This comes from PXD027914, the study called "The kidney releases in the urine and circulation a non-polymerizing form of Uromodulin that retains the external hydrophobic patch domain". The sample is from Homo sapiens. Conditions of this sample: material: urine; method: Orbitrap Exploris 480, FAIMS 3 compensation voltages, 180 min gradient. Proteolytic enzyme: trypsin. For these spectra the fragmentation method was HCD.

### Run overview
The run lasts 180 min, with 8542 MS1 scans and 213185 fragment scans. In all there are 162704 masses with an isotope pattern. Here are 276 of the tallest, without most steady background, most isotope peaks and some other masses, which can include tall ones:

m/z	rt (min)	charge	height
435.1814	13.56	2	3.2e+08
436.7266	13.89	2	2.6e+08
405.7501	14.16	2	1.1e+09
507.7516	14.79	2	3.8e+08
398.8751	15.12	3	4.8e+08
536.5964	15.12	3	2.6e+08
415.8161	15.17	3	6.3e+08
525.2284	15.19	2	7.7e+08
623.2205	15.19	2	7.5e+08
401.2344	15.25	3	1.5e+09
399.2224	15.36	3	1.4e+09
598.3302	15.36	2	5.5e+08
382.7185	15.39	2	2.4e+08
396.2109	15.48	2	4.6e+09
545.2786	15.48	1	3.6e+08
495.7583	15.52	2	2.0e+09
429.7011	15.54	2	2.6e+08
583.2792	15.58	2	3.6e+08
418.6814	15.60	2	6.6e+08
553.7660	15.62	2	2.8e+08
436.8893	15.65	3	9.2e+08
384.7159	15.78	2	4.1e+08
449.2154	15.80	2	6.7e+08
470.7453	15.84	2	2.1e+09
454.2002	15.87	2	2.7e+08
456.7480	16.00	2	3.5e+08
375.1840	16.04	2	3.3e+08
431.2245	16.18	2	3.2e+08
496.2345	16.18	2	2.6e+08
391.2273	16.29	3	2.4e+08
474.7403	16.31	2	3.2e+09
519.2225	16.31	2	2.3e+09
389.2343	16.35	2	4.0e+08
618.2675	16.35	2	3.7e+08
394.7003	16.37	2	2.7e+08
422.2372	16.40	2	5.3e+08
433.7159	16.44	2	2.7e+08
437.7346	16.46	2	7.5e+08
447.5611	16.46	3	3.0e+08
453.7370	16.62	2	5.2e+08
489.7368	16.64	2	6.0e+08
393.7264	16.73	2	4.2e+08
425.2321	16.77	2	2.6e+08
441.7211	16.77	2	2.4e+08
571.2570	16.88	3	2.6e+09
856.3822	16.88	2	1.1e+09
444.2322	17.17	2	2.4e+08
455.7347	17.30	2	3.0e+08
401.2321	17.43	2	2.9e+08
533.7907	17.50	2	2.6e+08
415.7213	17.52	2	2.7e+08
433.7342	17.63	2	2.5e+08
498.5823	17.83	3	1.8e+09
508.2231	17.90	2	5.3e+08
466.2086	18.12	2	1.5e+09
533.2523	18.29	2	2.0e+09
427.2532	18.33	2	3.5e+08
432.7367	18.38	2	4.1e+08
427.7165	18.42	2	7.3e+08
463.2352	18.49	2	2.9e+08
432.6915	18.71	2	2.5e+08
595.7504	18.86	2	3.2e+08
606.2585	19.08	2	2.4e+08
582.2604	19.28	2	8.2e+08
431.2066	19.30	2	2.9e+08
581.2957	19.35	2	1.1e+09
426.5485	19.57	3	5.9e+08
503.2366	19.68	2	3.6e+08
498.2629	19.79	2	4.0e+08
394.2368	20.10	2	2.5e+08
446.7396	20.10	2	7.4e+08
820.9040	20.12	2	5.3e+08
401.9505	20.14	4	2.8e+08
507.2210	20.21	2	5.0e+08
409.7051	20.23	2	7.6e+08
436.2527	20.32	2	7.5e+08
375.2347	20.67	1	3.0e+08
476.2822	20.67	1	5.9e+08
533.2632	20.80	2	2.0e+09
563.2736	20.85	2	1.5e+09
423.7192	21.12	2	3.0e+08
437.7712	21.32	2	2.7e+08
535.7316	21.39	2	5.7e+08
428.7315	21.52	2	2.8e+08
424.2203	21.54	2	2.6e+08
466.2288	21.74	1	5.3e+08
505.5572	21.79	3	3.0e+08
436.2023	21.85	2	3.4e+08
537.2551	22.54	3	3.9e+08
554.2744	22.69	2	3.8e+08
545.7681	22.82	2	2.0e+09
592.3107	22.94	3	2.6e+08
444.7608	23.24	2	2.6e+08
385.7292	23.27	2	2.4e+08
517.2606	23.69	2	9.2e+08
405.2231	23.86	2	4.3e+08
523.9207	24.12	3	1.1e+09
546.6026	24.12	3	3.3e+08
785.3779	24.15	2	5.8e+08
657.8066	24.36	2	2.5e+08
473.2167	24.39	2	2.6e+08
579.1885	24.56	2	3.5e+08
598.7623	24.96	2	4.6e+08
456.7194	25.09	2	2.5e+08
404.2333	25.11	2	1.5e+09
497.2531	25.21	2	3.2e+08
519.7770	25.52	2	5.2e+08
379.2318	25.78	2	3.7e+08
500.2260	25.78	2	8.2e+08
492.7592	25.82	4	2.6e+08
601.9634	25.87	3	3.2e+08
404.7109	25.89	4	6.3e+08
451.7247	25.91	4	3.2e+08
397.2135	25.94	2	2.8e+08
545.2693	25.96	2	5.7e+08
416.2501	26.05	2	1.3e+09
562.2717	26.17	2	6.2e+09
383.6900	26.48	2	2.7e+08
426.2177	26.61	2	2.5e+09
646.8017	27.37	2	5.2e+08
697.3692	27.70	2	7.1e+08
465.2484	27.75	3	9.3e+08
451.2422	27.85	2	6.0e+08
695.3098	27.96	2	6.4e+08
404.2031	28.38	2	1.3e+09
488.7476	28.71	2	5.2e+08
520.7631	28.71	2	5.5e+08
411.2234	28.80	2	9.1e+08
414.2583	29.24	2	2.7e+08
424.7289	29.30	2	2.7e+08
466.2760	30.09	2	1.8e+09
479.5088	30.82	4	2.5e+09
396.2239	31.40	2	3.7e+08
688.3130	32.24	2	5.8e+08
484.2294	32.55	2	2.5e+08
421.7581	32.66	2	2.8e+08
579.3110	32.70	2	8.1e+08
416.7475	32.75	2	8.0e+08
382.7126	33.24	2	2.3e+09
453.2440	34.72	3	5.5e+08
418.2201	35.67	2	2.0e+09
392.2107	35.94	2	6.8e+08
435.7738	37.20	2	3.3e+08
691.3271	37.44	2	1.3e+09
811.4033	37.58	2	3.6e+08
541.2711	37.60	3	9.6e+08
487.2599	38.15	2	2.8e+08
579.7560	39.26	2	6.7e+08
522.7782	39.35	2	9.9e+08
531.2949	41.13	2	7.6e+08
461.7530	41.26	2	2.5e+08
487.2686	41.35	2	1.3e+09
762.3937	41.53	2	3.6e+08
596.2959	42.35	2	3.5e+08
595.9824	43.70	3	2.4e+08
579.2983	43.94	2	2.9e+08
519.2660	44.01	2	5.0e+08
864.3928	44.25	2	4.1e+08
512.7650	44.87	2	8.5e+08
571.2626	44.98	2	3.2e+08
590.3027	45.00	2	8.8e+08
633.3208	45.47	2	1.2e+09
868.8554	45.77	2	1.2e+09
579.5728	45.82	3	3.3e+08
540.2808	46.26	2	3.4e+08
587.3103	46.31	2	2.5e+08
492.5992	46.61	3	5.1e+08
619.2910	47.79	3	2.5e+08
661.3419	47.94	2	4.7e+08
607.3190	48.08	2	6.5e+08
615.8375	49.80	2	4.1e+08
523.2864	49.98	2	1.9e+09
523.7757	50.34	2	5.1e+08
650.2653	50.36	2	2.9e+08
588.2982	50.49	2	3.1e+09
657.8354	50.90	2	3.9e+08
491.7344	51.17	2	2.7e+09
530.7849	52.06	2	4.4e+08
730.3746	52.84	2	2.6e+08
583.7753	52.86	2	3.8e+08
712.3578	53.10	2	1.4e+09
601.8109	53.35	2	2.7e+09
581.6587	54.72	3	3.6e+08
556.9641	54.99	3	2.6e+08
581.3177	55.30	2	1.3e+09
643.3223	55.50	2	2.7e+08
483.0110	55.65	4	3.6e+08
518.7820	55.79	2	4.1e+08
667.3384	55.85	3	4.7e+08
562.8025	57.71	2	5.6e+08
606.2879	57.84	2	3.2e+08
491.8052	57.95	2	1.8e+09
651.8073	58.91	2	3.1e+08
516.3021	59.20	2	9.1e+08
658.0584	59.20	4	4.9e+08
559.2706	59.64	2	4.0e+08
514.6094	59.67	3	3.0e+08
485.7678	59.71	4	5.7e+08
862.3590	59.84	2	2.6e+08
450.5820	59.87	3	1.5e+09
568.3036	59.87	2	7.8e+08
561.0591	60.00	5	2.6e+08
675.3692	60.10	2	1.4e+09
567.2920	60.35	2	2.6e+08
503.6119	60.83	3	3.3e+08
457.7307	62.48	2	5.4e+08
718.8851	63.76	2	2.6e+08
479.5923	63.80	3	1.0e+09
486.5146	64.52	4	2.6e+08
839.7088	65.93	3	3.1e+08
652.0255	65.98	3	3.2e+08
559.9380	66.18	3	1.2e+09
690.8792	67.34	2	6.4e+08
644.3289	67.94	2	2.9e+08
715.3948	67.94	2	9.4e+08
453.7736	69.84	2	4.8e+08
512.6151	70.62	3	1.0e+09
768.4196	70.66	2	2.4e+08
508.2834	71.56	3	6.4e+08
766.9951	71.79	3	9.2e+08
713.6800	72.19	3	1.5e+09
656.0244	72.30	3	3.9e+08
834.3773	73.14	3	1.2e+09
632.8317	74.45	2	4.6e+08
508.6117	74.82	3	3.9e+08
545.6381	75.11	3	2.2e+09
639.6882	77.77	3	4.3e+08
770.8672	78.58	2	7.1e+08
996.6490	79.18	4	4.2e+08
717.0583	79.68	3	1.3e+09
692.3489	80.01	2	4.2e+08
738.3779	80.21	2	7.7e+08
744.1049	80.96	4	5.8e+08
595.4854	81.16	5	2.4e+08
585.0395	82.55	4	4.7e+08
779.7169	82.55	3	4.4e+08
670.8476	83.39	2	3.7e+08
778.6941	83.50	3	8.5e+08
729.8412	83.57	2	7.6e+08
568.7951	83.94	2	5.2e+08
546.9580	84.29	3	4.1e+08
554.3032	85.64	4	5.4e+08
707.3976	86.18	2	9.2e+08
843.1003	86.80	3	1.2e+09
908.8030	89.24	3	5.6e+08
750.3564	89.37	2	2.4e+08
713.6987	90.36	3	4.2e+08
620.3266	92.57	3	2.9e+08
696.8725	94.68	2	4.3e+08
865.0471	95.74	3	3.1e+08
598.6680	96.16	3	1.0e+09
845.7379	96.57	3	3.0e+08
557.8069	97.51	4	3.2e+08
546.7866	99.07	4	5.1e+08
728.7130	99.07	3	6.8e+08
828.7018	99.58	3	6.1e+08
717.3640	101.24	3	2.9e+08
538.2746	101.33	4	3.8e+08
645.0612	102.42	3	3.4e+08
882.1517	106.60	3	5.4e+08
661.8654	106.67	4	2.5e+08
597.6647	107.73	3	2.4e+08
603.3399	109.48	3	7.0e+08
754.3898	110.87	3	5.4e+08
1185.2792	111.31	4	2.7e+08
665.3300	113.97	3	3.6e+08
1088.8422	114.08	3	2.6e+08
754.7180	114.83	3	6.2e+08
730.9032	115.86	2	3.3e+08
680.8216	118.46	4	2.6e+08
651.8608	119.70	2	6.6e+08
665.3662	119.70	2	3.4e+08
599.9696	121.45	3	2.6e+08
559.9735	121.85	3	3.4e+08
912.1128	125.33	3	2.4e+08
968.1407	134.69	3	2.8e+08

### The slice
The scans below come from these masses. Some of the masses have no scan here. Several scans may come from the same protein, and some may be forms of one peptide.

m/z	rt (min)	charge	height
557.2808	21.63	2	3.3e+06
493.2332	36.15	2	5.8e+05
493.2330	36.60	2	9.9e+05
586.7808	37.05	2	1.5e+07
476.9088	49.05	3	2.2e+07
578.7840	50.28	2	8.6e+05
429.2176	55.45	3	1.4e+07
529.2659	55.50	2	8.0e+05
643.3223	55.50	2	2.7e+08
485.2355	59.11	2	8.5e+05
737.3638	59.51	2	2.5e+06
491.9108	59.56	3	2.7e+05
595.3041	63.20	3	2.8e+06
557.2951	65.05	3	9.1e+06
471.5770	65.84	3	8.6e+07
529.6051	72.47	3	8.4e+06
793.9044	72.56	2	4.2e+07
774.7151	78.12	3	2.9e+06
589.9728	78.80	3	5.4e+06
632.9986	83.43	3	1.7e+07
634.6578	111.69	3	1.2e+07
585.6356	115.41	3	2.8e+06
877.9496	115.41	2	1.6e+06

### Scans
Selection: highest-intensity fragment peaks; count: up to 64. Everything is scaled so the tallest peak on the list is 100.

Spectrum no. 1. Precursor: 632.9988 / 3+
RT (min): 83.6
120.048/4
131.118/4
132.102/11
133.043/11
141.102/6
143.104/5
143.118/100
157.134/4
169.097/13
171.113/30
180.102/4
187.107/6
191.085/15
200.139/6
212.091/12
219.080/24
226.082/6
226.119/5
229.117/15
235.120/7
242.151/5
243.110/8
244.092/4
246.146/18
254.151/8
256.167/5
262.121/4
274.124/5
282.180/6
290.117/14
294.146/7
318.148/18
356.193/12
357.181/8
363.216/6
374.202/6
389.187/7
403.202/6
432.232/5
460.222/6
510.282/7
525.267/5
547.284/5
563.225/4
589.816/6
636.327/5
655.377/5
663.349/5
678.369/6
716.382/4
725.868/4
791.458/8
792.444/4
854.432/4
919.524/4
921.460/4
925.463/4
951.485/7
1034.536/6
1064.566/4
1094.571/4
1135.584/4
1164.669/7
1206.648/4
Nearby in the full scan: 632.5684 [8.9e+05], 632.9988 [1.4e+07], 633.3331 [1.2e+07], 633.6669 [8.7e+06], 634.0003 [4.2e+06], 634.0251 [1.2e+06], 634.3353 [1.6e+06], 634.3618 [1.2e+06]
Peak annotations: 132.10 = y1, 133.04 = imm. C(cam), 141.10 = internal PA-CO, 143.12 = a2, 169.10 = internal PA, 171.11 = b2, 191.09 = internal M[Oxidation]A-CO, 219.08 = internal M[Oxidation]A, 229.12 = y2-NH3, 235.12 = internal PH, 242.15 = internal IQ, 243.11 = internal QN, 246.15 = y2, 254.15 = b3-CH4SO, 256.17 = internal AAL, 274.12 = internal LC[Carbamidomethyl], 282.18 = internal PAI, 290.12 = internal M[Oxidation]AA, 318.15 = b3, 356.19 = y3-H2O, 357.18 = y3-NH3, 363.22 = internal PHK, 374.20 = y3, 389.19 = b4, 403.20 = internal LM[Oxidation]AA, 460.22 = b5, 510.28 = internal PHKF, 655.38 = y6, 678.37 = internal PHKFPA
Putative IDs:
* GLM[Oxidation]AALC[Carbamidomethyl]PHKFPAIQNL 99%
From: Monocyte differentiation antigen CD14 (CD14, P08571)

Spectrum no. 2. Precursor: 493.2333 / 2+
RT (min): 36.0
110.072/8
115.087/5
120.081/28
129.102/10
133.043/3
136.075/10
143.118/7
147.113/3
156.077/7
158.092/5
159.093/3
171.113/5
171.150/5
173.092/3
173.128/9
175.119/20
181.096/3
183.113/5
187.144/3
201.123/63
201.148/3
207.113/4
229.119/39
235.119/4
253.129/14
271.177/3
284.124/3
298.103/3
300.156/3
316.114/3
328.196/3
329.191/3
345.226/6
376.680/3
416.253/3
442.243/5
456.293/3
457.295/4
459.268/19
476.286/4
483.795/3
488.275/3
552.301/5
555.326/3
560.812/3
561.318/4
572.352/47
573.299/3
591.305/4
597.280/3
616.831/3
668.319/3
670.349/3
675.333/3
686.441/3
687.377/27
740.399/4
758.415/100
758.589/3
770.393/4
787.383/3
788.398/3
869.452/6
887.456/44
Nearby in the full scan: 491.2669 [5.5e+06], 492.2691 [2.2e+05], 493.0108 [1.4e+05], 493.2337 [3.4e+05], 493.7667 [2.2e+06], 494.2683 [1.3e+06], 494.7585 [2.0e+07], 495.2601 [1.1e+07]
Peak annotations: 110.07 = imm. H, 133.04 = imm. C(cam), 143.12 = a2, 156.08 = y1, 171.11 = b2, 235.12 = y2-H2O, 253.13 = y2, 597.28 = y5, 668.32 = y6
Putative IDs:
* GLM[Oxidation]AALC[Carbamidomethyl]PH 80%
From: Monocyte differentiation antigen CD14 (CD14, P08571), if the peptide is right

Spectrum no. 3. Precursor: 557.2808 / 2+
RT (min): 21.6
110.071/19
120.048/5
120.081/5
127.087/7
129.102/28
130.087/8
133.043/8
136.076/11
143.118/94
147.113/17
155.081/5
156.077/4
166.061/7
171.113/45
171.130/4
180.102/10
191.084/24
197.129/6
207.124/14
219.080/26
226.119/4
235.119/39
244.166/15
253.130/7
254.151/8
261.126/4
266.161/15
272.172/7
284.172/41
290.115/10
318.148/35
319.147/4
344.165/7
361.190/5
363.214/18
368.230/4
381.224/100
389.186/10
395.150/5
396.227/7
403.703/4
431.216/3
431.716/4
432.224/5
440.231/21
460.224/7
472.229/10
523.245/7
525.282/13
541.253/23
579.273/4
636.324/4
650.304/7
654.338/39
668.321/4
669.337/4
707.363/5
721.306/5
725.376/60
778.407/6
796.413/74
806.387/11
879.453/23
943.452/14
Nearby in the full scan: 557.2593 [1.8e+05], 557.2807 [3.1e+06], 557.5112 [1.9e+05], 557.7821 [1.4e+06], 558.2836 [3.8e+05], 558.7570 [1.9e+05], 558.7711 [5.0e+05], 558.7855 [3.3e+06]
Relative to scan 1, this peptide measures about 783.43 Da lighter. The peaks in common include that scan's b2, b3, b4 and b5.
Peak annotations: 110.07 = imm. H, 129.10 = y1-H2O, 130.09 = y1-NH3, 133.04 = imm. C(cam), 143.12 = a2, 147.11 = y1, 171.11 = b2, 191.08 = internal M[Oxidation]A-CO, 207.12 = internal PH-CO, 219.08 = internal M[Oxidation]A, 235.12 = internal PH, 254.15 = b3-CH4SO, 261.13 = internal LM[Oxidation], 266.16 = y2-H2O, 284.17 = y2, 290.12 = internal M[Oxidation]AA, 318.15 = b3, 361.19 = a4, 363.21 = y3-H2O, 381.22 = y3, 389.19 = b4, 395.15 = internal C[Carbamidomethyl]PH, 396.23 = b5-CH4SO, 432.22 = a5, 440.23 = y8-CH4SO++, 460.22 = b5, 472.23 = y8++, 523.25 = y4-H2O, 525.28 = p-CH4SO++, 541.25 = y4, 654.34 = y5, 669.34 = b7-CH4SO, 725.38 = y6, 796.41 = y7, 879.45 = y8-CH4SO, 943.45 = y8
Putative IDs:
* GLM[Oxidation]AALC[Carbamidomethyl]PHK 99%
From: Monocyte differentiation antigen CD14 (CD14, P08571)

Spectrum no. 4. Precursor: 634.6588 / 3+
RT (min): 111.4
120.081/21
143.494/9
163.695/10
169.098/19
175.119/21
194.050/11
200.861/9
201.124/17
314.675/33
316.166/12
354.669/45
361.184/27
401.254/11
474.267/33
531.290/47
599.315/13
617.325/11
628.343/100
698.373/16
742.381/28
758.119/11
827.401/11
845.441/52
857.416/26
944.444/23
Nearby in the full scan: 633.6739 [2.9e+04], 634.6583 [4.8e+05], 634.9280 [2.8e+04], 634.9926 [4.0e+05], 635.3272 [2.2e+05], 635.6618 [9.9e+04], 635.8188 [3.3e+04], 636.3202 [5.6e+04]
Peak annotations: 120.08 = imm. F, 169.10 = internal PA, 175.12 = y1, 201.12 = internal SL, 314.68 = y6++, 316.17 = b3, 361.18 = y3, 474.27 = y4, 531.29 = y5, 599.32 = b6-H2O, 617.33 = b6, 628.34 = y6, 742.38 = y7, 845.44 = b8, 857.42 = y8, 944.44 = y9
Putative IDs:
* FPALTSLDLSDNPGLGER 99%
From: Monocyte differentiation antigen CD14 (CD14, P08571)

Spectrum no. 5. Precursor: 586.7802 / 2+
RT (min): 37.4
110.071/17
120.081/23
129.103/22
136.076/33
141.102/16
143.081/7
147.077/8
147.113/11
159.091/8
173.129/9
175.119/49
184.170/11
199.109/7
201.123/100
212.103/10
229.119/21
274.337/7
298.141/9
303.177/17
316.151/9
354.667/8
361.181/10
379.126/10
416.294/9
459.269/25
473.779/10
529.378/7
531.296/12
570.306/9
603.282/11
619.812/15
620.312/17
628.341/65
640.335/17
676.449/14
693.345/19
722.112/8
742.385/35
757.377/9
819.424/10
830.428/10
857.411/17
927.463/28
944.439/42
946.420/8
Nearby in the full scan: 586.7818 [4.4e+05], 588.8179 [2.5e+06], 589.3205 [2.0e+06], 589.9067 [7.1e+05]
Against scan 4, this peptide measures about 729.41 Da lighter. The peaks in common include that scan's y1, y3, y5, y6, y7, y8 and y9.
Peak annotations: 175.12 = y1, 201.12 = a2, 212.10 = internal NP, 229.12 = b2, 298.14 = b3-H2O, 316.15 = b3, 361.18 = y3, 531.30 = y5, 628.34 = y6, 742.39 = y7, 857.41 = y8, 944.44 = y9
Putative IDs:
* DLSDNPGLGER 99%
From: Monocyte differentiation antigen CD14 (CD14, P08571)

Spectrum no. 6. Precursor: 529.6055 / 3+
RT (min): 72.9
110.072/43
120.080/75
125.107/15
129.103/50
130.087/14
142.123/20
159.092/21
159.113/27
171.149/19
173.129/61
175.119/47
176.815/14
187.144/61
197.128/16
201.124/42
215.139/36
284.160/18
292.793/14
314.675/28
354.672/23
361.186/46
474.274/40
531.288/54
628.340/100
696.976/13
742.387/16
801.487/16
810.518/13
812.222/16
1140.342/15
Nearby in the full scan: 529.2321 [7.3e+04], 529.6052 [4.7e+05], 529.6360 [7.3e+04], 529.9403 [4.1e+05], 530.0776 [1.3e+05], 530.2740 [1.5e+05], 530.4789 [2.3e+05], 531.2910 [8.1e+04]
Against scan 4, this peptide measures about 315.16 Da lighter. The peaks in common include that scan's y1, y3, y4, y5, y6, y6++ and y7.
Peak annotations: 173.13 = internal SL-CO, 175.12 = y1, 187.14 = a2, 197.13 = b2-H2O, 201.12 = internal SL, 215.14 = b2, 284.16 = b3-H2O, 314.68 = y6++, 361.19 = y3, 474.27 = y4, 531.29 = y5, 628.34 = y6, 742.39 = y7
Putative IDs:
* LTSLDLSDNPGLGER 99%
From: Monocyte differentiation antigen CD14 (CD14, P08571)

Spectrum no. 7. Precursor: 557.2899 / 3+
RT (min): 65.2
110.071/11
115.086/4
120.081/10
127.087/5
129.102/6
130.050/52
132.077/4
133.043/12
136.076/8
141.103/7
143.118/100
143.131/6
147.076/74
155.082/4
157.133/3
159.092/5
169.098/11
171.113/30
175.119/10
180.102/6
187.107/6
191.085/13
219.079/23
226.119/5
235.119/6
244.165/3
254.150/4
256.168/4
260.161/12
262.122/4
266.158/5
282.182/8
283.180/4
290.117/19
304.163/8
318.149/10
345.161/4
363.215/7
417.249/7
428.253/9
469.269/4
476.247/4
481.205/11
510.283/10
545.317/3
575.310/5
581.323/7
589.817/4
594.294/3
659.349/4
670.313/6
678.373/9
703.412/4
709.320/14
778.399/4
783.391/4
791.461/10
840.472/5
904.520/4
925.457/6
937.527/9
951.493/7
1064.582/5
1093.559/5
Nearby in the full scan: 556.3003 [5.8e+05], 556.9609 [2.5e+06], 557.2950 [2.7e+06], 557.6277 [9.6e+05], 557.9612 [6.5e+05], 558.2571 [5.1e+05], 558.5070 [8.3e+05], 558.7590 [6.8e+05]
Compared with scan 1, the neutral mass is about 227.13 Da lighter. Shared peaks include that scan's b2 and b3. Moved by the same mass: that scan's y3 to 147.08 (y1 here), y6 to 428.25 (y4 here).
Peak annotations: 110.07 = imm. H, 120.08 = imm. F, 130.05 = y1-NH3, 133.04 = imm. C(cam), 141.10 = internal PA-CO, 143.12 = a2, 147.08 = y1, 169.10 = internal PA, 171.11 = b2, 191.09 = internal M[Oxidation]A-CO, 219.08 = internal M[Oxidation]A, 235.12 = internal PH, 254.15 = b3-CH4SO, 260.16 = y2, 282.18 = internal PAI, 290.12 = internal M[Oxidation]AA, 318.15 = b3, 345.16 = internal ALC[Carbamidomethyl], 363.22 = internal PHK, 428.25 = y4, 469.27 = y8++, 510.28 = internal PHKF, 678.37 = internal PHKFPA, 703.41 = y6, 840.47 = y7, 937.53 = y8
Putative IDs:
* GLM[Oxidation]AALC[Carbamidomethyl]PHKFPAIQ 99%
From: Monocyte differentiation antigen CD14 (CD14, P08571)

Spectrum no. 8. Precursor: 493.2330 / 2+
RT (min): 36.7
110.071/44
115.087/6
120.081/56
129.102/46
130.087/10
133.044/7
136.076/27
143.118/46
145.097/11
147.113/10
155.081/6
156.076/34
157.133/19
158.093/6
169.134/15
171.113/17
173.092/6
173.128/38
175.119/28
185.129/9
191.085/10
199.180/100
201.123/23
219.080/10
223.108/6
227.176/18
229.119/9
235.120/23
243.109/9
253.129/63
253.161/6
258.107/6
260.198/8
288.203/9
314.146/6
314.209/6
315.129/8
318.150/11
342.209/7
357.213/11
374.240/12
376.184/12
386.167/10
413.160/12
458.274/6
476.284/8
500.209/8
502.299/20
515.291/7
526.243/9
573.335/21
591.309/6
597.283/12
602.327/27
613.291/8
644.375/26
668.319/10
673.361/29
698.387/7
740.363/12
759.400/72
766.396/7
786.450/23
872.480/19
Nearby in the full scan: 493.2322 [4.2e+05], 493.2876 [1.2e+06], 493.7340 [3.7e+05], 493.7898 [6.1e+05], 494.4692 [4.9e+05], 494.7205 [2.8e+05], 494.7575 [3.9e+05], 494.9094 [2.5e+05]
Relative to scan 3, this peptide measures about 128.10 Da lighter. Recurring here: scan 3's b2 and b3. Moved by the same mass: scan 3's y2 to 156.08 (y1 here), y3 to 253.13 (y2 here), y4 to 413.16 (y3 here), y5 to 526.24 (y4 here), y6 to 597.28 (y5 here).
Peak annotations: 110.07 = imm. H, 133.04 = imm. C(cam), 143.12 = a2, 156.08 = y1, 171.11 = b2, 235.12 = y2-H2O, 253.13 = y2, 318.15 = b3, 413.16 = y3, 526.24 = y4, 597.28 = y5, 668.32 = y6, 766.40 = b8-CH4SO
Putative IDs:
* GLM[Oxidation]AALC[Carbamidomethyl]PH 99%
From: Monocyte differentiation antigen CD14 (CD14, P08571)

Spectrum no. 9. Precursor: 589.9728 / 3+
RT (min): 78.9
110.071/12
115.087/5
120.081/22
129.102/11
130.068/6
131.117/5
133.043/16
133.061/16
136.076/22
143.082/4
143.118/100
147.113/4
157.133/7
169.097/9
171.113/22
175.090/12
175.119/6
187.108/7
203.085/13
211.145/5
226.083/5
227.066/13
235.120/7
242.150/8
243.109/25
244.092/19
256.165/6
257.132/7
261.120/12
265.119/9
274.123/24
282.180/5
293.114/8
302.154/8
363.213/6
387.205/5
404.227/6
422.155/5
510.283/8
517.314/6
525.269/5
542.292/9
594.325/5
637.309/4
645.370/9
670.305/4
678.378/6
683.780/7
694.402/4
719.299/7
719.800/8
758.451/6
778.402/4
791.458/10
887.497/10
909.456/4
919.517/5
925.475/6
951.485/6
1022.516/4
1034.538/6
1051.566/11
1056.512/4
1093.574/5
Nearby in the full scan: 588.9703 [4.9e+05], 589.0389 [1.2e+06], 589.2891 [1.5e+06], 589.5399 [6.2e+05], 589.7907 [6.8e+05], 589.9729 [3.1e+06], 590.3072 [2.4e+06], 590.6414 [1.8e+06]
Peak annotations: 110.07 = imm. H, 120.08 = imm. F, 133.04 = imm. C(cam), 133.06 = y1, 143.12 = a2, 171.11 = b2, 243.11 = y2-H2O, 244.09 = y2-NH3, 256.17 = internal AAL, 261.12 = y2, 274.12 = internal MAA, 282.18 = internal PAI, 302.15 = b3, 363.21 = internal PHK, 387.21 = internal LMAA, 510.28 = internal PHKF, 525.27 = y5-NH3, 542.29 = y5, 1034.54 = y9-NH3, 1051.57 = y9
Putative IDs:
* GLMAALC[Carbamidomethyl]PHKFPAIQN 90%
From: Monocyte differentiation antigen CD14 (CD14, P08571)

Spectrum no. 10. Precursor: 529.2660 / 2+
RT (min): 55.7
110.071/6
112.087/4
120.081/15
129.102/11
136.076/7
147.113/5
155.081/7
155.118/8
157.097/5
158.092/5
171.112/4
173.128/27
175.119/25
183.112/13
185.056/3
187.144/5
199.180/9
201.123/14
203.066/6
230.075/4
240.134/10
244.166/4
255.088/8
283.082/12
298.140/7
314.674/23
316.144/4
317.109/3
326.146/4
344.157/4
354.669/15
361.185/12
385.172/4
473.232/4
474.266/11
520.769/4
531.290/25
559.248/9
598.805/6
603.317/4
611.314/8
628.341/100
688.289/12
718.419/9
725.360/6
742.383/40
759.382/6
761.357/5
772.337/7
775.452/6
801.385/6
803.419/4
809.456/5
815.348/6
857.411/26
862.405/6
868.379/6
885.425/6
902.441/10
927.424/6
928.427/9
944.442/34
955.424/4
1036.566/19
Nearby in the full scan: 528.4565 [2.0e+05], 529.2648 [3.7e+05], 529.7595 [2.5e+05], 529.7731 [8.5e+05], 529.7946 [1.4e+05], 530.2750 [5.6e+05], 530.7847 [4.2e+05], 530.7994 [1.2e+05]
Relative to scan 5, this peptide measures about 115.03 Da lighter. Recurring here: that scan's y1, y3, y5, y6, y7, y8 and y9. Moved by the same mass: that scan's b3 to 201.12 (b2 here).
Peak annotations: 112.09 = imm. R-NH3, 155.08 = internal PG, 158.09 = y1-NH3, 171.11 = internal GL, 173.13 = a2, 175.12 = y1, 183.11 = b2-H2O, 185.06 = internal SD-H2O, 201.12 = b2, 203.07 = internal SD, 230.08 = internal DN, 298.14 = b3-H2O, 314.67 = y6++, 317.11 = internal SDN, 344.16 = y3-NH3, 361.19 = y3, 474.27 = y4, 531.29 = y5, 611.31 = y6-NH3, 628.34 = y6, 725.36 = y7-NH3, 742.38 = y7, 857.41 = y8, 927.42 = y9-NH3, 944.44 = y9
Putative IDs:
* LSDNPGLGER 99%
From: Monocyte differentiation antigen CD14 (CD14, P08571)

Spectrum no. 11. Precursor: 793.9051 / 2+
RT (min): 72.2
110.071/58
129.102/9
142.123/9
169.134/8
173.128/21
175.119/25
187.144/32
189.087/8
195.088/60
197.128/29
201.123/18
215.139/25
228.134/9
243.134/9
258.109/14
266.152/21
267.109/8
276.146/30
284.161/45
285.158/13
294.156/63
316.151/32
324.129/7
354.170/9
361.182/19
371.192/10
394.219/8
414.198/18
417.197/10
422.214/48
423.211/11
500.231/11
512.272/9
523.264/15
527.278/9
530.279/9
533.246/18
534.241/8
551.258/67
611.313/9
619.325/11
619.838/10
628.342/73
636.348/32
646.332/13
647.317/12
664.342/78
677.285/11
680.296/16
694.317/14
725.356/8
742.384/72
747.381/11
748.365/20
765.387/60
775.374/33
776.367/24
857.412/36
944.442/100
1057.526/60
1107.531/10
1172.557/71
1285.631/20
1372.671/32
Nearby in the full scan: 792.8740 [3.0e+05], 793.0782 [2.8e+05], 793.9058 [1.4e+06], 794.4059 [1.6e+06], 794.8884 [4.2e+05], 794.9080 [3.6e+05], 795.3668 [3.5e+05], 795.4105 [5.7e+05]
Same neutral mass as scan 6, in a different charge state. Shared peaks include that scan's b2, y1, y3, y6 and y7.
Peak annotations: 173.13 = internal SL-CO, 175.12 = y1, 187.14 = a2, 189.09 = internal TS, 197.13 = b2-H2O, 201.12 = internal SL, 215.14 = b2, 228.13 = internal GLG, 284.16 = b3-H2O, 316.15 = internal SLD, 361.18 = y3, 417.20 = internal TSLD, 512.27 = b5-H2O, 530.28 = b5, 611.31 = y6-NH3, 628.34 = y6, 725.36 = y7-NH3, 742.38 = y7, 857.41 = y8, 944.44 = y9, 1057.53 = y10, 1172.56 = y11, 1285.63 = y12, 1372.67 = y13
Putative IDs:
* LTSLDLSDNPGLGER 99%
From: Monocyte differentiation antigen CD14 (CD14, P08571)

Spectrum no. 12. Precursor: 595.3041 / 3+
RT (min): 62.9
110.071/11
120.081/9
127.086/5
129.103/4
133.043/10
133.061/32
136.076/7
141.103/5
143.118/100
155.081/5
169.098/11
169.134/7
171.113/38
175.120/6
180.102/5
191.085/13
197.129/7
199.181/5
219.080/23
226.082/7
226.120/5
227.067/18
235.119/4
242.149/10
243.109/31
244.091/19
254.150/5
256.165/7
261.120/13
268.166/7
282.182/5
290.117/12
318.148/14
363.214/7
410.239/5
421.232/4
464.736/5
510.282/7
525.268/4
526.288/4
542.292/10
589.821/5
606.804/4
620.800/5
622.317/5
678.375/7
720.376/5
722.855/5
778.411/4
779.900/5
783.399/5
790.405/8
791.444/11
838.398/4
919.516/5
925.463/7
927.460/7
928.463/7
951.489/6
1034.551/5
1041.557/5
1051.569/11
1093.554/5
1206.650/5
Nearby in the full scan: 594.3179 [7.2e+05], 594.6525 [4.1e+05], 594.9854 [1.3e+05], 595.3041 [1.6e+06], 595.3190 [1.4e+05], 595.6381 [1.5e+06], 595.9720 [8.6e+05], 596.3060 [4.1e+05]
Relative to scan 9, the neutral mass is about 15.99 Da heavier. Recurring here: scan 9's b2, y1, y2, y5 and y9. Moved by the same mass: that scan's b3 to 318.15.
Peak annotations: 110.07 = imm. H, 120.08 = imm. F, 133.04 = imm. C(cam), 133.06 = y1, 141.10 = internal PA-CO, 143.12 = a2, 169.10 = internal PA, 171.11 = b2, 191.09 = internal M[Oxidation]A-CO, 219.08 = internal M[Oxidation]A, 235.12 = internal PH, 242.15 = internal IQ, 243.11 = y2-H2O, 244.09 = y2-NH3, 254.15 = b3-CH4SO, 256.17 = internal AAL, 261.12 = y2, 282.18 = internal PAI, 290.12 = internal M[Oxidation]AA, 318.15 = b3, 363.21 = internal PHK, 410.24 = internal PAIQ, 510.28 = internal PHKF, 525.27 = y5-NH3, 526.29 = y9++, 542.29 = y5, 678.38 = internal PHKFPA, 1034.55 = y9-NH3, 1051.57 = y9
Putative IDs:
* GLM[Oxidation]AALC[Carbamidomethyl]PHKFPAIQN 90%
From: Monocyte differentiation antigen CD14 (CD14, P08571)

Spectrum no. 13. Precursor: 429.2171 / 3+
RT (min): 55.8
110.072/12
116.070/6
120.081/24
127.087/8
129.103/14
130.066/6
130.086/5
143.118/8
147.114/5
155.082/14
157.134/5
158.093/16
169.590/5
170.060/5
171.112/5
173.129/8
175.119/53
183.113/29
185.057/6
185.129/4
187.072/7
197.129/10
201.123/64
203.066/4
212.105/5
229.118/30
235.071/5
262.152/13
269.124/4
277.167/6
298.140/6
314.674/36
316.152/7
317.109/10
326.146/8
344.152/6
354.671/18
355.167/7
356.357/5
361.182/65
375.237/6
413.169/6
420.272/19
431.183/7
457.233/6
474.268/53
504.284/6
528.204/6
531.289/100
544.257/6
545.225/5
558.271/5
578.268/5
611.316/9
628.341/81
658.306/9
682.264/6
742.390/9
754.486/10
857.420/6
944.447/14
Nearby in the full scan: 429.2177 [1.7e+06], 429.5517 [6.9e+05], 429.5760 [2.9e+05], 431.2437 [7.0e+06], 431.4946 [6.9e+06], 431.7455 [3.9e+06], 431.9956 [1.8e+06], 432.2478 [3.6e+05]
Compared with scan 5, the neutral mass is about 113.08 Da heavier. The peaks in common include that scan's y1, y3, y5, y6, y7, y8 and y9.
Peak annotations: 127.09 = internal PG-CO, 143.12 = internal GL-CO, 155.08 = internal PG, 158.09 = y1-NH3, 171.11 = internal GL, 175.12 = y1, 185.06 = internal SD-H2O, 187.07 = internal GE, 201.12 = a2, 203.07 = internal SD, 212.11 = internal NP, 229.12 = b2, 269.12 = internal NPG, 298.14 = internal DLS-H2O, 314.67 = y6++, 316.15 = internal DLS, 317.11 = internal SDN, 344.15 = y3-NH3, 361.18 = y3, 457.23 = y4-NH3, 474.27 = y4, 531.29 = y5, 544.26 = b5, 578.27 = y11-NH3++, 611.32 = y6-NH3, 628.34 = y6, 658.31 = b6, 742.39 = y7, 857.42 = y8, 944.45 = y9
Putative IDs:
* LDLSDNPGLGER 99%
From: Monocyte differentiation antigen CD14 (CD14, P08571)

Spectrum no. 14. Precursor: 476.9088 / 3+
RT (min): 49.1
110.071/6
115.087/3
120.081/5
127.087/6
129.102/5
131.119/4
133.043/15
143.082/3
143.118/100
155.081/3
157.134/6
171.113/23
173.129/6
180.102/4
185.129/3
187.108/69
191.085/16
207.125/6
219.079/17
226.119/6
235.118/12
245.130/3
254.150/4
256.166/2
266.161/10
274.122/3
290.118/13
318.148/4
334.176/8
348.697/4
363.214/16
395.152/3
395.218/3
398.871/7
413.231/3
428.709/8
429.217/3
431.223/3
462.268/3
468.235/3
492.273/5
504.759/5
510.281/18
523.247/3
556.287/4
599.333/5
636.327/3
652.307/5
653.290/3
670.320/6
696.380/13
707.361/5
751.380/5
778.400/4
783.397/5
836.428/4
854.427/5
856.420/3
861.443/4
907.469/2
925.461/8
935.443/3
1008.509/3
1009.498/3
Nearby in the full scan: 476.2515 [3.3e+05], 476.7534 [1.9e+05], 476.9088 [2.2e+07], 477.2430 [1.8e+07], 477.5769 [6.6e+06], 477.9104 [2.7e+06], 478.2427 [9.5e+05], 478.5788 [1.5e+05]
Against scan 7, this peptide measures about 241.14 Da lighter. Shared peaks include that scan's b2 and b3. Moved by the same mass, divided by the ion's charge: that scan's y4 to 187.11 (y2 here), y6 to 462.27 (y4 here), y7 to 599.33 (y5 here), y8 to 696.38 (y6 here), y8++ to 348.70 (y6++ here).
Peak annotations: 110.07 = imm. H, 115.09 = internal AA-CO, 120.08 = imm. F, 133.04 = imm. C(cam), 143.08 = internal AA, 143.12 = a2, 157.13 = internal AL-CO, 171.11 = b2, 185.13 = internal AL, 187.11 = y2, 191.09 = internal M[Oxidation]A-CO, 207.13 = internal PH-CO, 219.08 = internal M[Oxidation]A, 235.12 = internal PH, 245.13 = internal FP, 254.15 = b3-CH4SO, 256.17 = internal AAL, 266.16 = internal HK, 274.12 = internal LC[Carbamidomethyl], 290.12 = internal M[Oxidation]AA, 318.15 = b3, 334.18 = y3, 348.70 = y6++, 363.21 = internal PHK, 395.15 = internal C[Carbamidomethyl]PH, 413.23 = internal HKF, 428.71 = y7++, 462.27 = y4, 510.28 = internal PHKF, 523.25 = internal C[Carbamidomethyl]PHK, 556.29 = y10++, 599.33 = y5, 696.38 = y6, 856.42 = y7
Putative IDs:
* GLM[Oxidation]AALC[Carbamidomethyl]PHKFPA 99%
From: Monocyte differentiation antigen CD14 (CD14, P08571)

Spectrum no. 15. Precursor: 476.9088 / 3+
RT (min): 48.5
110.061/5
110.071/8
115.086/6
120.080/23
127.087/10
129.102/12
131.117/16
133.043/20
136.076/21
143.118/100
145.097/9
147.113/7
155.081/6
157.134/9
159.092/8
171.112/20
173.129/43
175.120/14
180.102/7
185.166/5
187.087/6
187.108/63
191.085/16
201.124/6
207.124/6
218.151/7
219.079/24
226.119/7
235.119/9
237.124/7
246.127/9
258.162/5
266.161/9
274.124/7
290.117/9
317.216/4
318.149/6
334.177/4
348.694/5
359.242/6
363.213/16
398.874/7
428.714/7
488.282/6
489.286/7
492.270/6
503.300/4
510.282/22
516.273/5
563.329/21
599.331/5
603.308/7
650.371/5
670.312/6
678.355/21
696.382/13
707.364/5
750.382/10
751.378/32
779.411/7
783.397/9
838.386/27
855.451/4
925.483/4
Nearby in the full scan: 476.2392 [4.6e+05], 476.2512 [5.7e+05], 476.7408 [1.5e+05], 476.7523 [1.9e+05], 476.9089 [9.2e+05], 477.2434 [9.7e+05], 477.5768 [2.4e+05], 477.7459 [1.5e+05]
The same precursor as scan 14. Recurring here: that scan's b2, b3, y2, y3, y5, y6, y6++ and y7++.
Peak annotations: 110.07 = imm. H, 120.08 = imm. F, 133.04 = imm. C(cam), 143.12 = a2, 171.11 = b2, 187.11 = y2, 290.12 = internal M[Oxidation]AA, 318.15 = b3, 334.18 = y3, 348.69 = y6++, 363.21 = internal PHK, 428.71 = y7++, 510.28 = internal PHKF, 599.33 = y5, 696.38 = y6
Putative IDs:
* GLM[Oxidation]AALC[Carbamidomethyl]PHKFPA 99%
From: Monocyte differentiation antigen CD14 (CD14, P08571)

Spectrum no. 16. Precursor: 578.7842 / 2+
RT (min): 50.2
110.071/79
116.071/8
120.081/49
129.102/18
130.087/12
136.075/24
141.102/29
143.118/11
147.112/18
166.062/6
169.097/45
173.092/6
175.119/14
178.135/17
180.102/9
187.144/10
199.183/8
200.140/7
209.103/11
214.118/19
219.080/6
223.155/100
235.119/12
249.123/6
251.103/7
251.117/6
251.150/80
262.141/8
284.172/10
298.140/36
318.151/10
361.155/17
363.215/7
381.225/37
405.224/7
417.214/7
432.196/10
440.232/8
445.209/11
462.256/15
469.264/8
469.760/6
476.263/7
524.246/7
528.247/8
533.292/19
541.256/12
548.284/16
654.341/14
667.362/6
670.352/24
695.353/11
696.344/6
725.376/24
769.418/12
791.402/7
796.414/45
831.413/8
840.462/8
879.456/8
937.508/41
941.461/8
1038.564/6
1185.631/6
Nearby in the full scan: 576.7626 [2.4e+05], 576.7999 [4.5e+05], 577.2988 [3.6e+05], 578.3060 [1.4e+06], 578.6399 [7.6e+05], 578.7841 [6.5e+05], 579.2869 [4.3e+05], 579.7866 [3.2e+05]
Compared with scan 3, the neutral mass is about 43.01 Da heavier. Recurring here: that scan's y1, y2, y3, y4, y5, y6 and y7. Moved by the same mass: that scan's b2 to 214.12, b3 to 361.16, b4 to 432.20.
Peak annotations: 110.07 = imm. H, 129.10 = y1-H2O, 130.09 = y1-NH3, 147.11 = y1, 214.12 = b2, 284.17 = y2, 361.16 = b3, 363.22 = y3-H2O, 381.23 = y3, 432.20 = b4, 541.26 = y4, 654.34 = y5, 725.38 = y6, 796.41 = y7, 879.46 = y8-CH4SO
Putative IDs:
* [Carbamyl]-GLM[Oxidation]AALC[Carbamidomethyl]PHK 85%
From: Monocyte differentiation antigen CD14 (CD14, P08571)

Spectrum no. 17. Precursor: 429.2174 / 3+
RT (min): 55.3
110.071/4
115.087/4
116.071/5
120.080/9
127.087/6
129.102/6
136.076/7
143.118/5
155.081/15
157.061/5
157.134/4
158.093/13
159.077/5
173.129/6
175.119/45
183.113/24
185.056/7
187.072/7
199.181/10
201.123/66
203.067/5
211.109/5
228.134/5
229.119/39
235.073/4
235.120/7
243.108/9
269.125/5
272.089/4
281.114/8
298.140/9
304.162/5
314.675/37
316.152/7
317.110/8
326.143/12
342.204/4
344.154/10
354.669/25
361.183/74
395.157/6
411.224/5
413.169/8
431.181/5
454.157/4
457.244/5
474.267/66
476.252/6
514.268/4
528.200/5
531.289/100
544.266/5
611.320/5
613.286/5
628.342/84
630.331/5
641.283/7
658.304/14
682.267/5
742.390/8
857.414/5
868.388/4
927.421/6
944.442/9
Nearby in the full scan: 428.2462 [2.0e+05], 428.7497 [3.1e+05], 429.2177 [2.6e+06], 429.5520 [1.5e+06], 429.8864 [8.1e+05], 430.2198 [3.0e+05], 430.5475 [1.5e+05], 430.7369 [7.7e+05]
Same precursor as scan 13. Shared peaks include that scan's y3, y4, y5, y6, y6++, y7, y8 and y9.
Peak annotations: 127.09 = internal PG-CO, 155.08 = internal PG, 158.09 = y1-NH3, 159.08 = internal GE-CO, 175.12 = y1, 185.06 = internal SD-H2O, 187.07 = internal GE, 201.12 = a2, 203.07 = internal SD, 211.11 = b2-H2O, 228.13 = internal GLG, 229.12 = b2, 269.13 = internal NPG, 298.14 = internal DLS-H2O, 304.16 = y2, 314.68 = y6++, 316.15 = internal DLS, 317.11 = internal SDN, 342.20 = b3, 344.15 = y3-NH3, 361.18 = y3, 411.22 = b4-H2O, 431.18 = internal DLSD, 457.24 = y4-NH3, 474.27 = y4, 514.27 = y5-NH3, 531.29 = y5, 544.27 = b5, 611.32 = y6-NH3, 628.34 = y6, 641.28 = b6-NH3, 658.30 = b6, 742.39 = y7, 857.41 = y8, 927.42 = y9-NH3, 944.44 = y9
Putative IDs:
* LDLSDNPGLGER 99%
From: Monocyte differentiation antigen CD14 (CD14, P08571)

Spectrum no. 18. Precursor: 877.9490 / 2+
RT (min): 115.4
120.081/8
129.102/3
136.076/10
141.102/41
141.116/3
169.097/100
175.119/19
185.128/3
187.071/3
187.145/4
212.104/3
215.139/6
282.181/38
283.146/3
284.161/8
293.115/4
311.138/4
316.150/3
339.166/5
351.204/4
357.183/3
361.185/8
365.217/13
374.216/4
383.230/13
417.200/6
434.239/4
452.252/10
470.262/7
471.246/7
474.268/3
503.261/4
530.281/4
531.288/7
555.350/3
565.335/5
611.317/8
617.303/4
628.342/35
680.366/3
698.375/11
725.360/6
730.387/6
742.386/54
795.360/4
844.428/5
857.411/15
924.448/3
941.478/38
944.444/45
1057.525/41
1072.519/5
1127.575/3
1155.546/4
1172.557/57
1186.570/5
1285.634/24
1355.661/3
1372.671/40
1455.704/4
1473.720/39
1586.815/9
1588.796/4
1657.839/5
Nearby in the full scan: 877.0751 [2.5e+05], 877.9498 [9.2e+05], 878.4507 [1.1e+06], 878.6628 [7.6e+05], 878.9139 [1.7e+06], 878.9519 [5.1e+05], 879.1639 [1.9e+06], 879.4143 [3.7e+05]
Compared with scan 4, this peptide measures about 147.07 Da lighter. The peaks in common include scan 4's y1, y3, y4, y5, y6, y7, y8 and y9. Shifted by that mass: that scan's b3 to 169.10 (b2 here), b6 to 470.26 (b5 here), b8 to 698.38 (b7 here).
Peak annotations: 141.10 = a2, 169.10 = b2, 175.12 = y1, 185.13 = internal AL, 187.07 = internal GE, 187.15 = internal LT-CO, 212.10 = internal NP, 215.14 = internal LT, 282.18 = b3, 316.15 = internal SLD, 361.19 = y3, 365.22 = b4-H2O, 383.23 = b4, 417.20 = internal TSLD, 452.25 = b5-H2O, 470.26 = b5, 474.27 = y4, 531.29 = y5, 565.34 = b6-H2O, 611.32 = y6-NH3, 628.34 = y6, 680.37 = b7-H2O, 698.38 = b7, 725.36 = y7-NH3, 742.39 = y7, 857.41 = y8, 944.44 = y9, 1057.53 = y10, 1172.56 = y11, 1285.63 = y12, 1372.67 = y13, 1455.70 = y14-H2O, 1473.72 = y14, 1586.82 = y15, 1657.84 = y16
Putative IDs:
* PALTSLDLSDNPGLGER 99%
From: Monocyte differentiation antigen CD14 (CD14, P08571)

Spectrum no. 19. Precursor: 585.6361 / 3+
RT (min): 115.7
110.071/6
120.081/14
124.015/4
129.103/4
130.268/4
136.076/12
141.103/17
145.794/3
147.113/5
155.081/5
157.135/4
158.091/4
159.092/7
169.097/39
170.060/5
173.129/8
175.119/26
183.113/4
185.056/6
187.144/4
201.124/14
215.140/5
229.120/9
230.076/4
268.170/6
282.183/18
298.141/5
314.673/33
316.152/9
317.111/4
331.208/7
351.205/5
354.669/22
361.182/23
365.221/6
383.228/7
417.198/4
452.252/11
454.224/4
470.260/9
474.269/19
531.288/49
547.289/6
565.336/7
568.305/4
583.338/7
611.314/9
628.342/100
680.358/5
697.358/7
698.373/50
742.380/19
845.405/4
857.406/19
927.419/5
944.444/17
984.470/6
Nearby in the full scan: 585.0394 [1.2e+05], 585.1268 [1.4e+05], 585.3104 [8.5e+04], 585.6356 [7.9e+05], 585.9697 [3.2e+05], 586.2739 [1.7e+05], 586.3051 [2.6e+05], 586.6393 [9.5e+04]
The same neutral mass as scan 18, in a different charge state and at about the same time. The peaks in common include scan 18's y1, y3, y4, y5, y6, y7, y8 and y9.
Peak annotations: 141.10 = a2, 155.08 = internal PG, 158.09 = y1-NH3, 169.10 = b2, 173.13 = internal SL-CO, 175.12 = y1, 183.11 = internal SL-H2O, 187.14 = internal LT-CO, 201.12 = internal SL, 215.14 = internal LT, 229.12 = y4-NH3++, 230.08 = internal DN, 282.18 = b3, 298.14 = internal SLD-H2O, 314.67 = y6++, 316.15 = internal SLD, 317.11 = internal SDN, 361.18 = y3, 365.22 = b4-H2O, 383.23 = b4, 417.20 = internal TSLD, 452.25 = b5-H2O, 470.26 = b5, 474.27 = y4, 531.29 = y5, 565.34 = b6-H2O, 583.34 = b6, 611.31 = y6-NH3, 628.34 = y6, 680.36 = b7-H2O, 698.37 = b7, 742.38 = y7, 857.41 = y8, 927.42 = y9-NH3, 944.44 = y9
Putative IDs:
* PALTSLDLSDNPGLGER 99%
From: Monocyte differentiation antigen CD14 (CD14, P08571)

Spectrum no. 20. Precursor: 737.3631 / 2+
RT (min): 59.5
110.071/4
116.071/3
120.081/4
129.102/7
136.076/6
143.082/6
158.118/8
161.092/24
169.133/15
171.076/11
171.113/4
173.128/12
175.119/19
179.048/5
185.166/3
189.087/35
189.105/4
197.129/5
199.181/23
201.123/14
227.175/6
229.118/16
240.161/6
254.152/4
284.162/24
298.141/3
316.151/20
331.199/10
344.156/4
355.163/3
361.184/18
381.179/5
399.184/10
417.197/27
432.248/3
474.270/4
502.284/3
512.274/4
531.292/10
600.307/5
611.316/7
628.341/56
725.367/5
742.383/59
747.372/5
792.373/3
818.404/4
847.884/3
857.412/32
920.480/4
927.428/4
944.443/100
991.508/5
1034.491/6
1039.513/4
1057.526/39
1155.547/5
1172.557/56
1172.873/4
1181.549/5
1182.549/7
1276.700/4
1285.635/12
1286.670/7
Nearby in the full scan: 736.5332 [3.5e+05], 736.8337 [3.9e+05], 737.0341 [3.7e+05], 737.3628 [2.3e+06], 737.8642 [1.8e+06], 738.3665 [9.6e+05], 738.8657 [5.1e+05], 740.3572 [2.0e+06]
Relative to scan 6, this peptide measures about 113.08 Da lighter. The peaks in common include scan 6's y1, y3, y4, y5, y6 and y7.
Peak annotations: 161.09 = a2, 171.08 = b2-H2O, 171.11 = internal GL, 173.13 = internal SL-CO, 175.12 = y1, 189.09 = b2, 201.12 = internal SL, 229.12 = internal LD, 284.16 = b3-H2O, 298.14 = internal SLD-H2O, 316.15 = internal SLD, 344.16 = y3-NH3, 361.18 = y3, 399.18 = b4-H2O, 417.20 = b4, 474.27 = y4, 512.27 = b5-H2O, 531.29 = y5, 611.32 = y6-NH3, 628.34 = y6, 742.38 = y7, 857.41 = y8, 944.44 = y9, 1039.51 = y10-H2O, 1057.53 = y10, 1172.56 = y11, 1285.64 = y12
Putative IDs:
* TSLDLSDNPGLGER 99%
From: Monocyte differentiation antigen CD14 (CD14, P08571)

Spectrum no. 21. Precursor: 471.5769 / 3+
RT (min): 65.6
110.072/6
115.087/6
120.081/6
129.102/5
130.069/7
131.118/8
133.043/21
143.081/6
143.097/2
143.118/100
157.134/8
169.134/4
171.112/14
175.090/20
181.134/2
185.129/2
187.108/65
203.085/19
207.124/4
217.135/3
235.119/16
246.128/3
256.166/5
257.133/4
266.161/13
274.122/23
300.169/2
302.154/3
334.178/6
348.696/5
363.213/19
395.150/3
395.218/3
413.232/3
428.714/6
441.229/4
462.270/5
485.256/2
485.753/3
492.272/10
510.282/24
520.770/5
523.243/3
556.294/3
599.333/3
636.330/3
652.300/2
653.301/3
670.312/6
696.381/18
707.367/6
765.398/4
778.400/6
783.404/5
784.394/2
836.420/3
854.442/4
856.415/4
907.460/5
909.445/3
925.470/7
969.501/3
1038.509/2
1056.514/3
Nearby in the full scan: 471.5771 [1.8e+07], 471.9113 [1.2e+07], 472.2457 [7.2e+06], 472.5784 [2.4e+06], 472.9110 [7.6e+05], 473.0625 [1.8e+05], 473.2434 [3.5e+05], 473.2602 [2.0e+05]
Relative to scan 14, this peptide measures about 16.00 Da lighter. The peaks in common include scan 14's y3, y4, y5, y6, y6++, y7, y7++ and y10++. Moved by the same mass: that scan's b3 to 302.15.
Peak annotations: 110.07 = imm. H, 115.09 = internal AA-CO, 120.08 = imm. F, 133.04 = imm. C(cam), 143.08 = internal AA, 143.12 = a2, 157.13 = internal AL-CO, 171.11 = b2, 175.09 = internal MA-CO, 185.13 = internal AL, 187.11 = y2, 203.09 = internal MA, 207.12 = internal PH-CO, 235.12 = internal PH, 246.13 = internal LC[Carbamidomethyl]-CO, 256.17 = internal AAL, 266.16 = internal HK, 274.12 = internal LC[Carbamidomethyl], 300.17 = y5++, 302.15 = b3, 334.18 = y3, 348.70 = y6++, 363.21 = internal PHK, 395.15 = internal C[Carbamidomethyl]PH, 413.23 = internal HKF, 428.71 = y7++, 462.27 = y4, 485.26 = y8++, 510.28 = internal PHKF, 520.77 = y9++, 523.24 = internal C[Carbamidomethyl]PHK, 556.29 = y10++, 599.33 = y5, 696.38 = y6, 856.42 = y7, 969.50 = y8
Putative IDs:
* GLMAALC[Carbamidomethyl]PHKFPA 99%
From: Monocyte differentiation antigen CD14 (CD14, P08571)

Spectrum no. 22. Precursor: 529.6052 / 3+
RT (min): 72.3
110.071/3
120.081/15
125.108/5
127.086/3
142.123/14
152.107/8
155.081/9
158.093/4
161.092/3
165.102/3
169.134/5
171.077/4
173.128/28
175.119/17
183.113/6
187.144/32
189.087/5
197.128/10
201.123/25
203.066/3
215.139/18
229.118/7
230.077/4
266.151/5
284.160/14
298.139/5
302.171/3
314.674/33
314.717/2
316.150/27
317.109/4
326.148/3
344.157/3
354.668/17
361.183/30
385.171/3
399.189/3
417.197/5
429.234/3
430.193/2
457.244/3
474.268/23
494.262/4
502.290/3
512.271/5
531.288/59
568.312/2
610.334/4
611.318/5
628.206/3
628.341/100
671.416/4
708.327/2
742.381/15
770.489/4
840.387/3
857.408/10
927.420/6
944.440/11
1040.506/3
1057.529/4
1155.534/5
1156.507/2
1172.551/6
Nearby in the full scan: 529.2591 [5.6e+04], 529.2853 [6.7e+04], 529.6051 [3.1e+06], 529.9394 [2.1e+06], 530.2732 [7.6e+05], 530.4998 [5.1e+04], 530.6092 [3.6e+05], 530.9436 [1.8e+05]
Same precursor as scan 6. Shared peaks include scan 6's b2, y1, y3, y4, y5, y6, y6++ and y7.
Peak annotations: 127.09 = internal PG-CO, 155.08 = internal PG, 158.09 = y1-NH3, 161.09 = internal TS-CO, 171.08 = internal TS-H2O, 173.13 = internal SL-CO, 175.12 = y1, 183.11 = internal SL-H2O, 187.14 = a2, 189.09 = internal TS, 197.13 = b2-H2O, 201.12 = internal SL, 203.07 = internal SD, 215.14 = b2, 229.12 = internal LD, 230.08 = internal DN, 266.15 = y5++, 284.16 = b3-H2O, 298.14 = internal SLD-H2O, 302.17 = b3, 314.67 = y6++, 316.15 = internal SLD, 317.11 = internal SDN, 344.16 = y3-NH3, 361.18 = y3, 417.20 = internal TSLD, 429.23 = internal SLDL, 430.19 = internal LSDN, 457.24 = y4-NH3, 474.27 = y4, 512.27 = b5-H2O, 531.29 = y5, 610.33 = y6-H2O, 611.32 = y6-NH3, 628.34 = y6, 742.38 = y7, 840.39 = y8-NH3, 857.41 = y8, 927.42 = y9-NH3, 944.44 = y9, 1040.51 = y10-NH3, 1057.53 = y10, 1155.53 = y11-NH3, 1172.55 = y11
Putative IDs:
* LTSLDLSDNPGLGER 99%
From: Monocyte differentiation antigen CD14 (CD14, P08571)

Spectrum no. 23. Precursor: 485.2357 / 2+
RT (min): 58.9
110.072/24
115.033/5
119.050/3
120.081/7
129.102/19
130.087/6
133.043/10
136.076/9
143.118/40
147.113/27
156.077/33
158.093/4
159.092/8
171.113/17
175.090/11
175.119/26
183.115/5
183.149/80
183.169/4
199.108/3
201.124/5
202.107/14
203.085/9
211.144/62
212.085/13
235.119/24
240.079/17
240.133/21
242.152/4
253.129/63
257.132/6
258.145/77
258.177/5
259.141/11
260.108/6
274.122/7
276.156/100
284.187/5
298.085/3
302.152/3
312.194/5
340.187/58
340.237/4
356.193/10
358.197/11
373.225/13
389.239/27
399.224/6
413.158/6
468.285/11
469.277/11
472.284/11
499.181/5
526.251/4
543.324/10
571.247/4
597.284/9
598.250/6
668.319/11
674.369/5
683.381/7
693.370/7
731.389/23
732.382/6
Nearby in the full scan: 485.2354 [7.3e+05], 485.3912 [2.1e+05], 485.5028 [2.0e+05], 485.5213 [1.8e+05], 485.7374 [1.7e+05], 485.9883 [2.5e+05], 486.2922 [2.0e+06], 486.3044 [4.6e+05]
Against scan 8, this peptide measures about 15.99 Da lighter. The peaks in common include that scan's b2, y1, y2, y3, y4, y5 and y6. Moved by the same mass: scan 8's b3 to 302.15.
Peak annotations: 110.07 = imm. H, 133.04 = imm. C(cam), 143.12 = a2, 156.08 = y1, 171.11 = b2, 235.12 = y2-H2O, 253.13 = y2, 302.15 = b3, 413.16 = y3, 526.25 = y4, 597.28 = y5, 668.32 = y6
Putative IDs:
* GLMAALC[Carbamidomethyl]PH 99%
From: Monocyte differentiation antigen CD14 (CD14, P08571)

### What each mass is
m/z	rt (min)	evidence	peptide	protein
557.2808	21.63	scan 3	GLM[Oxidation]AALC[Carbamidomethyl]PHK	CD14
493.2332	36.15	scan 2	GLM[Oxidation]AALC[Carbamidomethyl]PH (uncertain)	CD14, if the peptide is right
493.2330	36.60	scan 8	GLM[Oxidation]AALC[Carbamidomethyl]PH	CD14
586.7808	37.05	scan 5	DLSDNPGLGER	CD14
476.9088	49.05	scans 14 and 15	GLM[Oxidation]AALC[Carbamidomethyl]PHKFPA	CD14
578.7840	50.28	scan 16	[Carbamyl]-GLM[Oxidation]AALC[Carbamidomethyl]PHK	CD14
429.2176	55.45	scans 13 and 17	LDLSDNPGLGER	CD14
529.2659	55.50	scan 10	LSDNPGLGER	CD14
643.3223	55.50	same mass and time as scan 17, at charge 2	LDLSDNPGLGER	CD14
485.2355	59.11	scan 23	GLMAALC[Carbamidomethyl]PH	CD14
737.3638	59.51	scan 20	TSLDLSDNPGLGER	CD14
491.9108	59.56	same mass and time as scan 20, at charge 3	TSLDLSDNPGLGER	CD14
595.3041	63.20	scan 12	GLM[Oxidation]AALC[Carbamidomethyl]PHKFPAIQN	CD14
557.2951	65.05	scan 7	GLM[Oxidation]AALC[Carbamidomethyl]PHKFPAIQ	CD14
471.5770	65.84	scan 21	GLMAALC[Carbamidomethyl]PHKFPA	CD14
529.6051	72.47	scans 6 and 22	LTSLDLSDNPGLGER	CD14
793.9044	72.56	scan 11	LTSLDLSDNPGLGER	CD14
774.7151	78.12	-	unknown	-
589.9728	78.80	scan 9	GLMAALC[Carbamidomethyl]PHKFPAIQN	CD14
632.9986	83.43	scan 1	GLM[Oxidation]AALC[Carbamidomethyl]PHKFPAIQNL	CD14
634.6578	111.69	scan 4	FPALTSLDLSDNPGLGER	CD14
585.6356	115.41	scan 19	PALTSLDLSDNPGLGER	CD14
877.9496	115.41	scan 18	PALTSLDLSDNPGLGER	CD14

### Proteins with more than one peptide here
- Scans 1, 3, 4, 5, 6, 7, 8, 9, 10, 11, 12, 13, 14, 15, 16, 17, 18, 19, 20, 21, 22 and 23: 13 peptides of Monocyte differentiation antigen CD14 (CD14, P08571). These scans cover residues 193-227 of its 375 residues. Scan 2 may belong here too.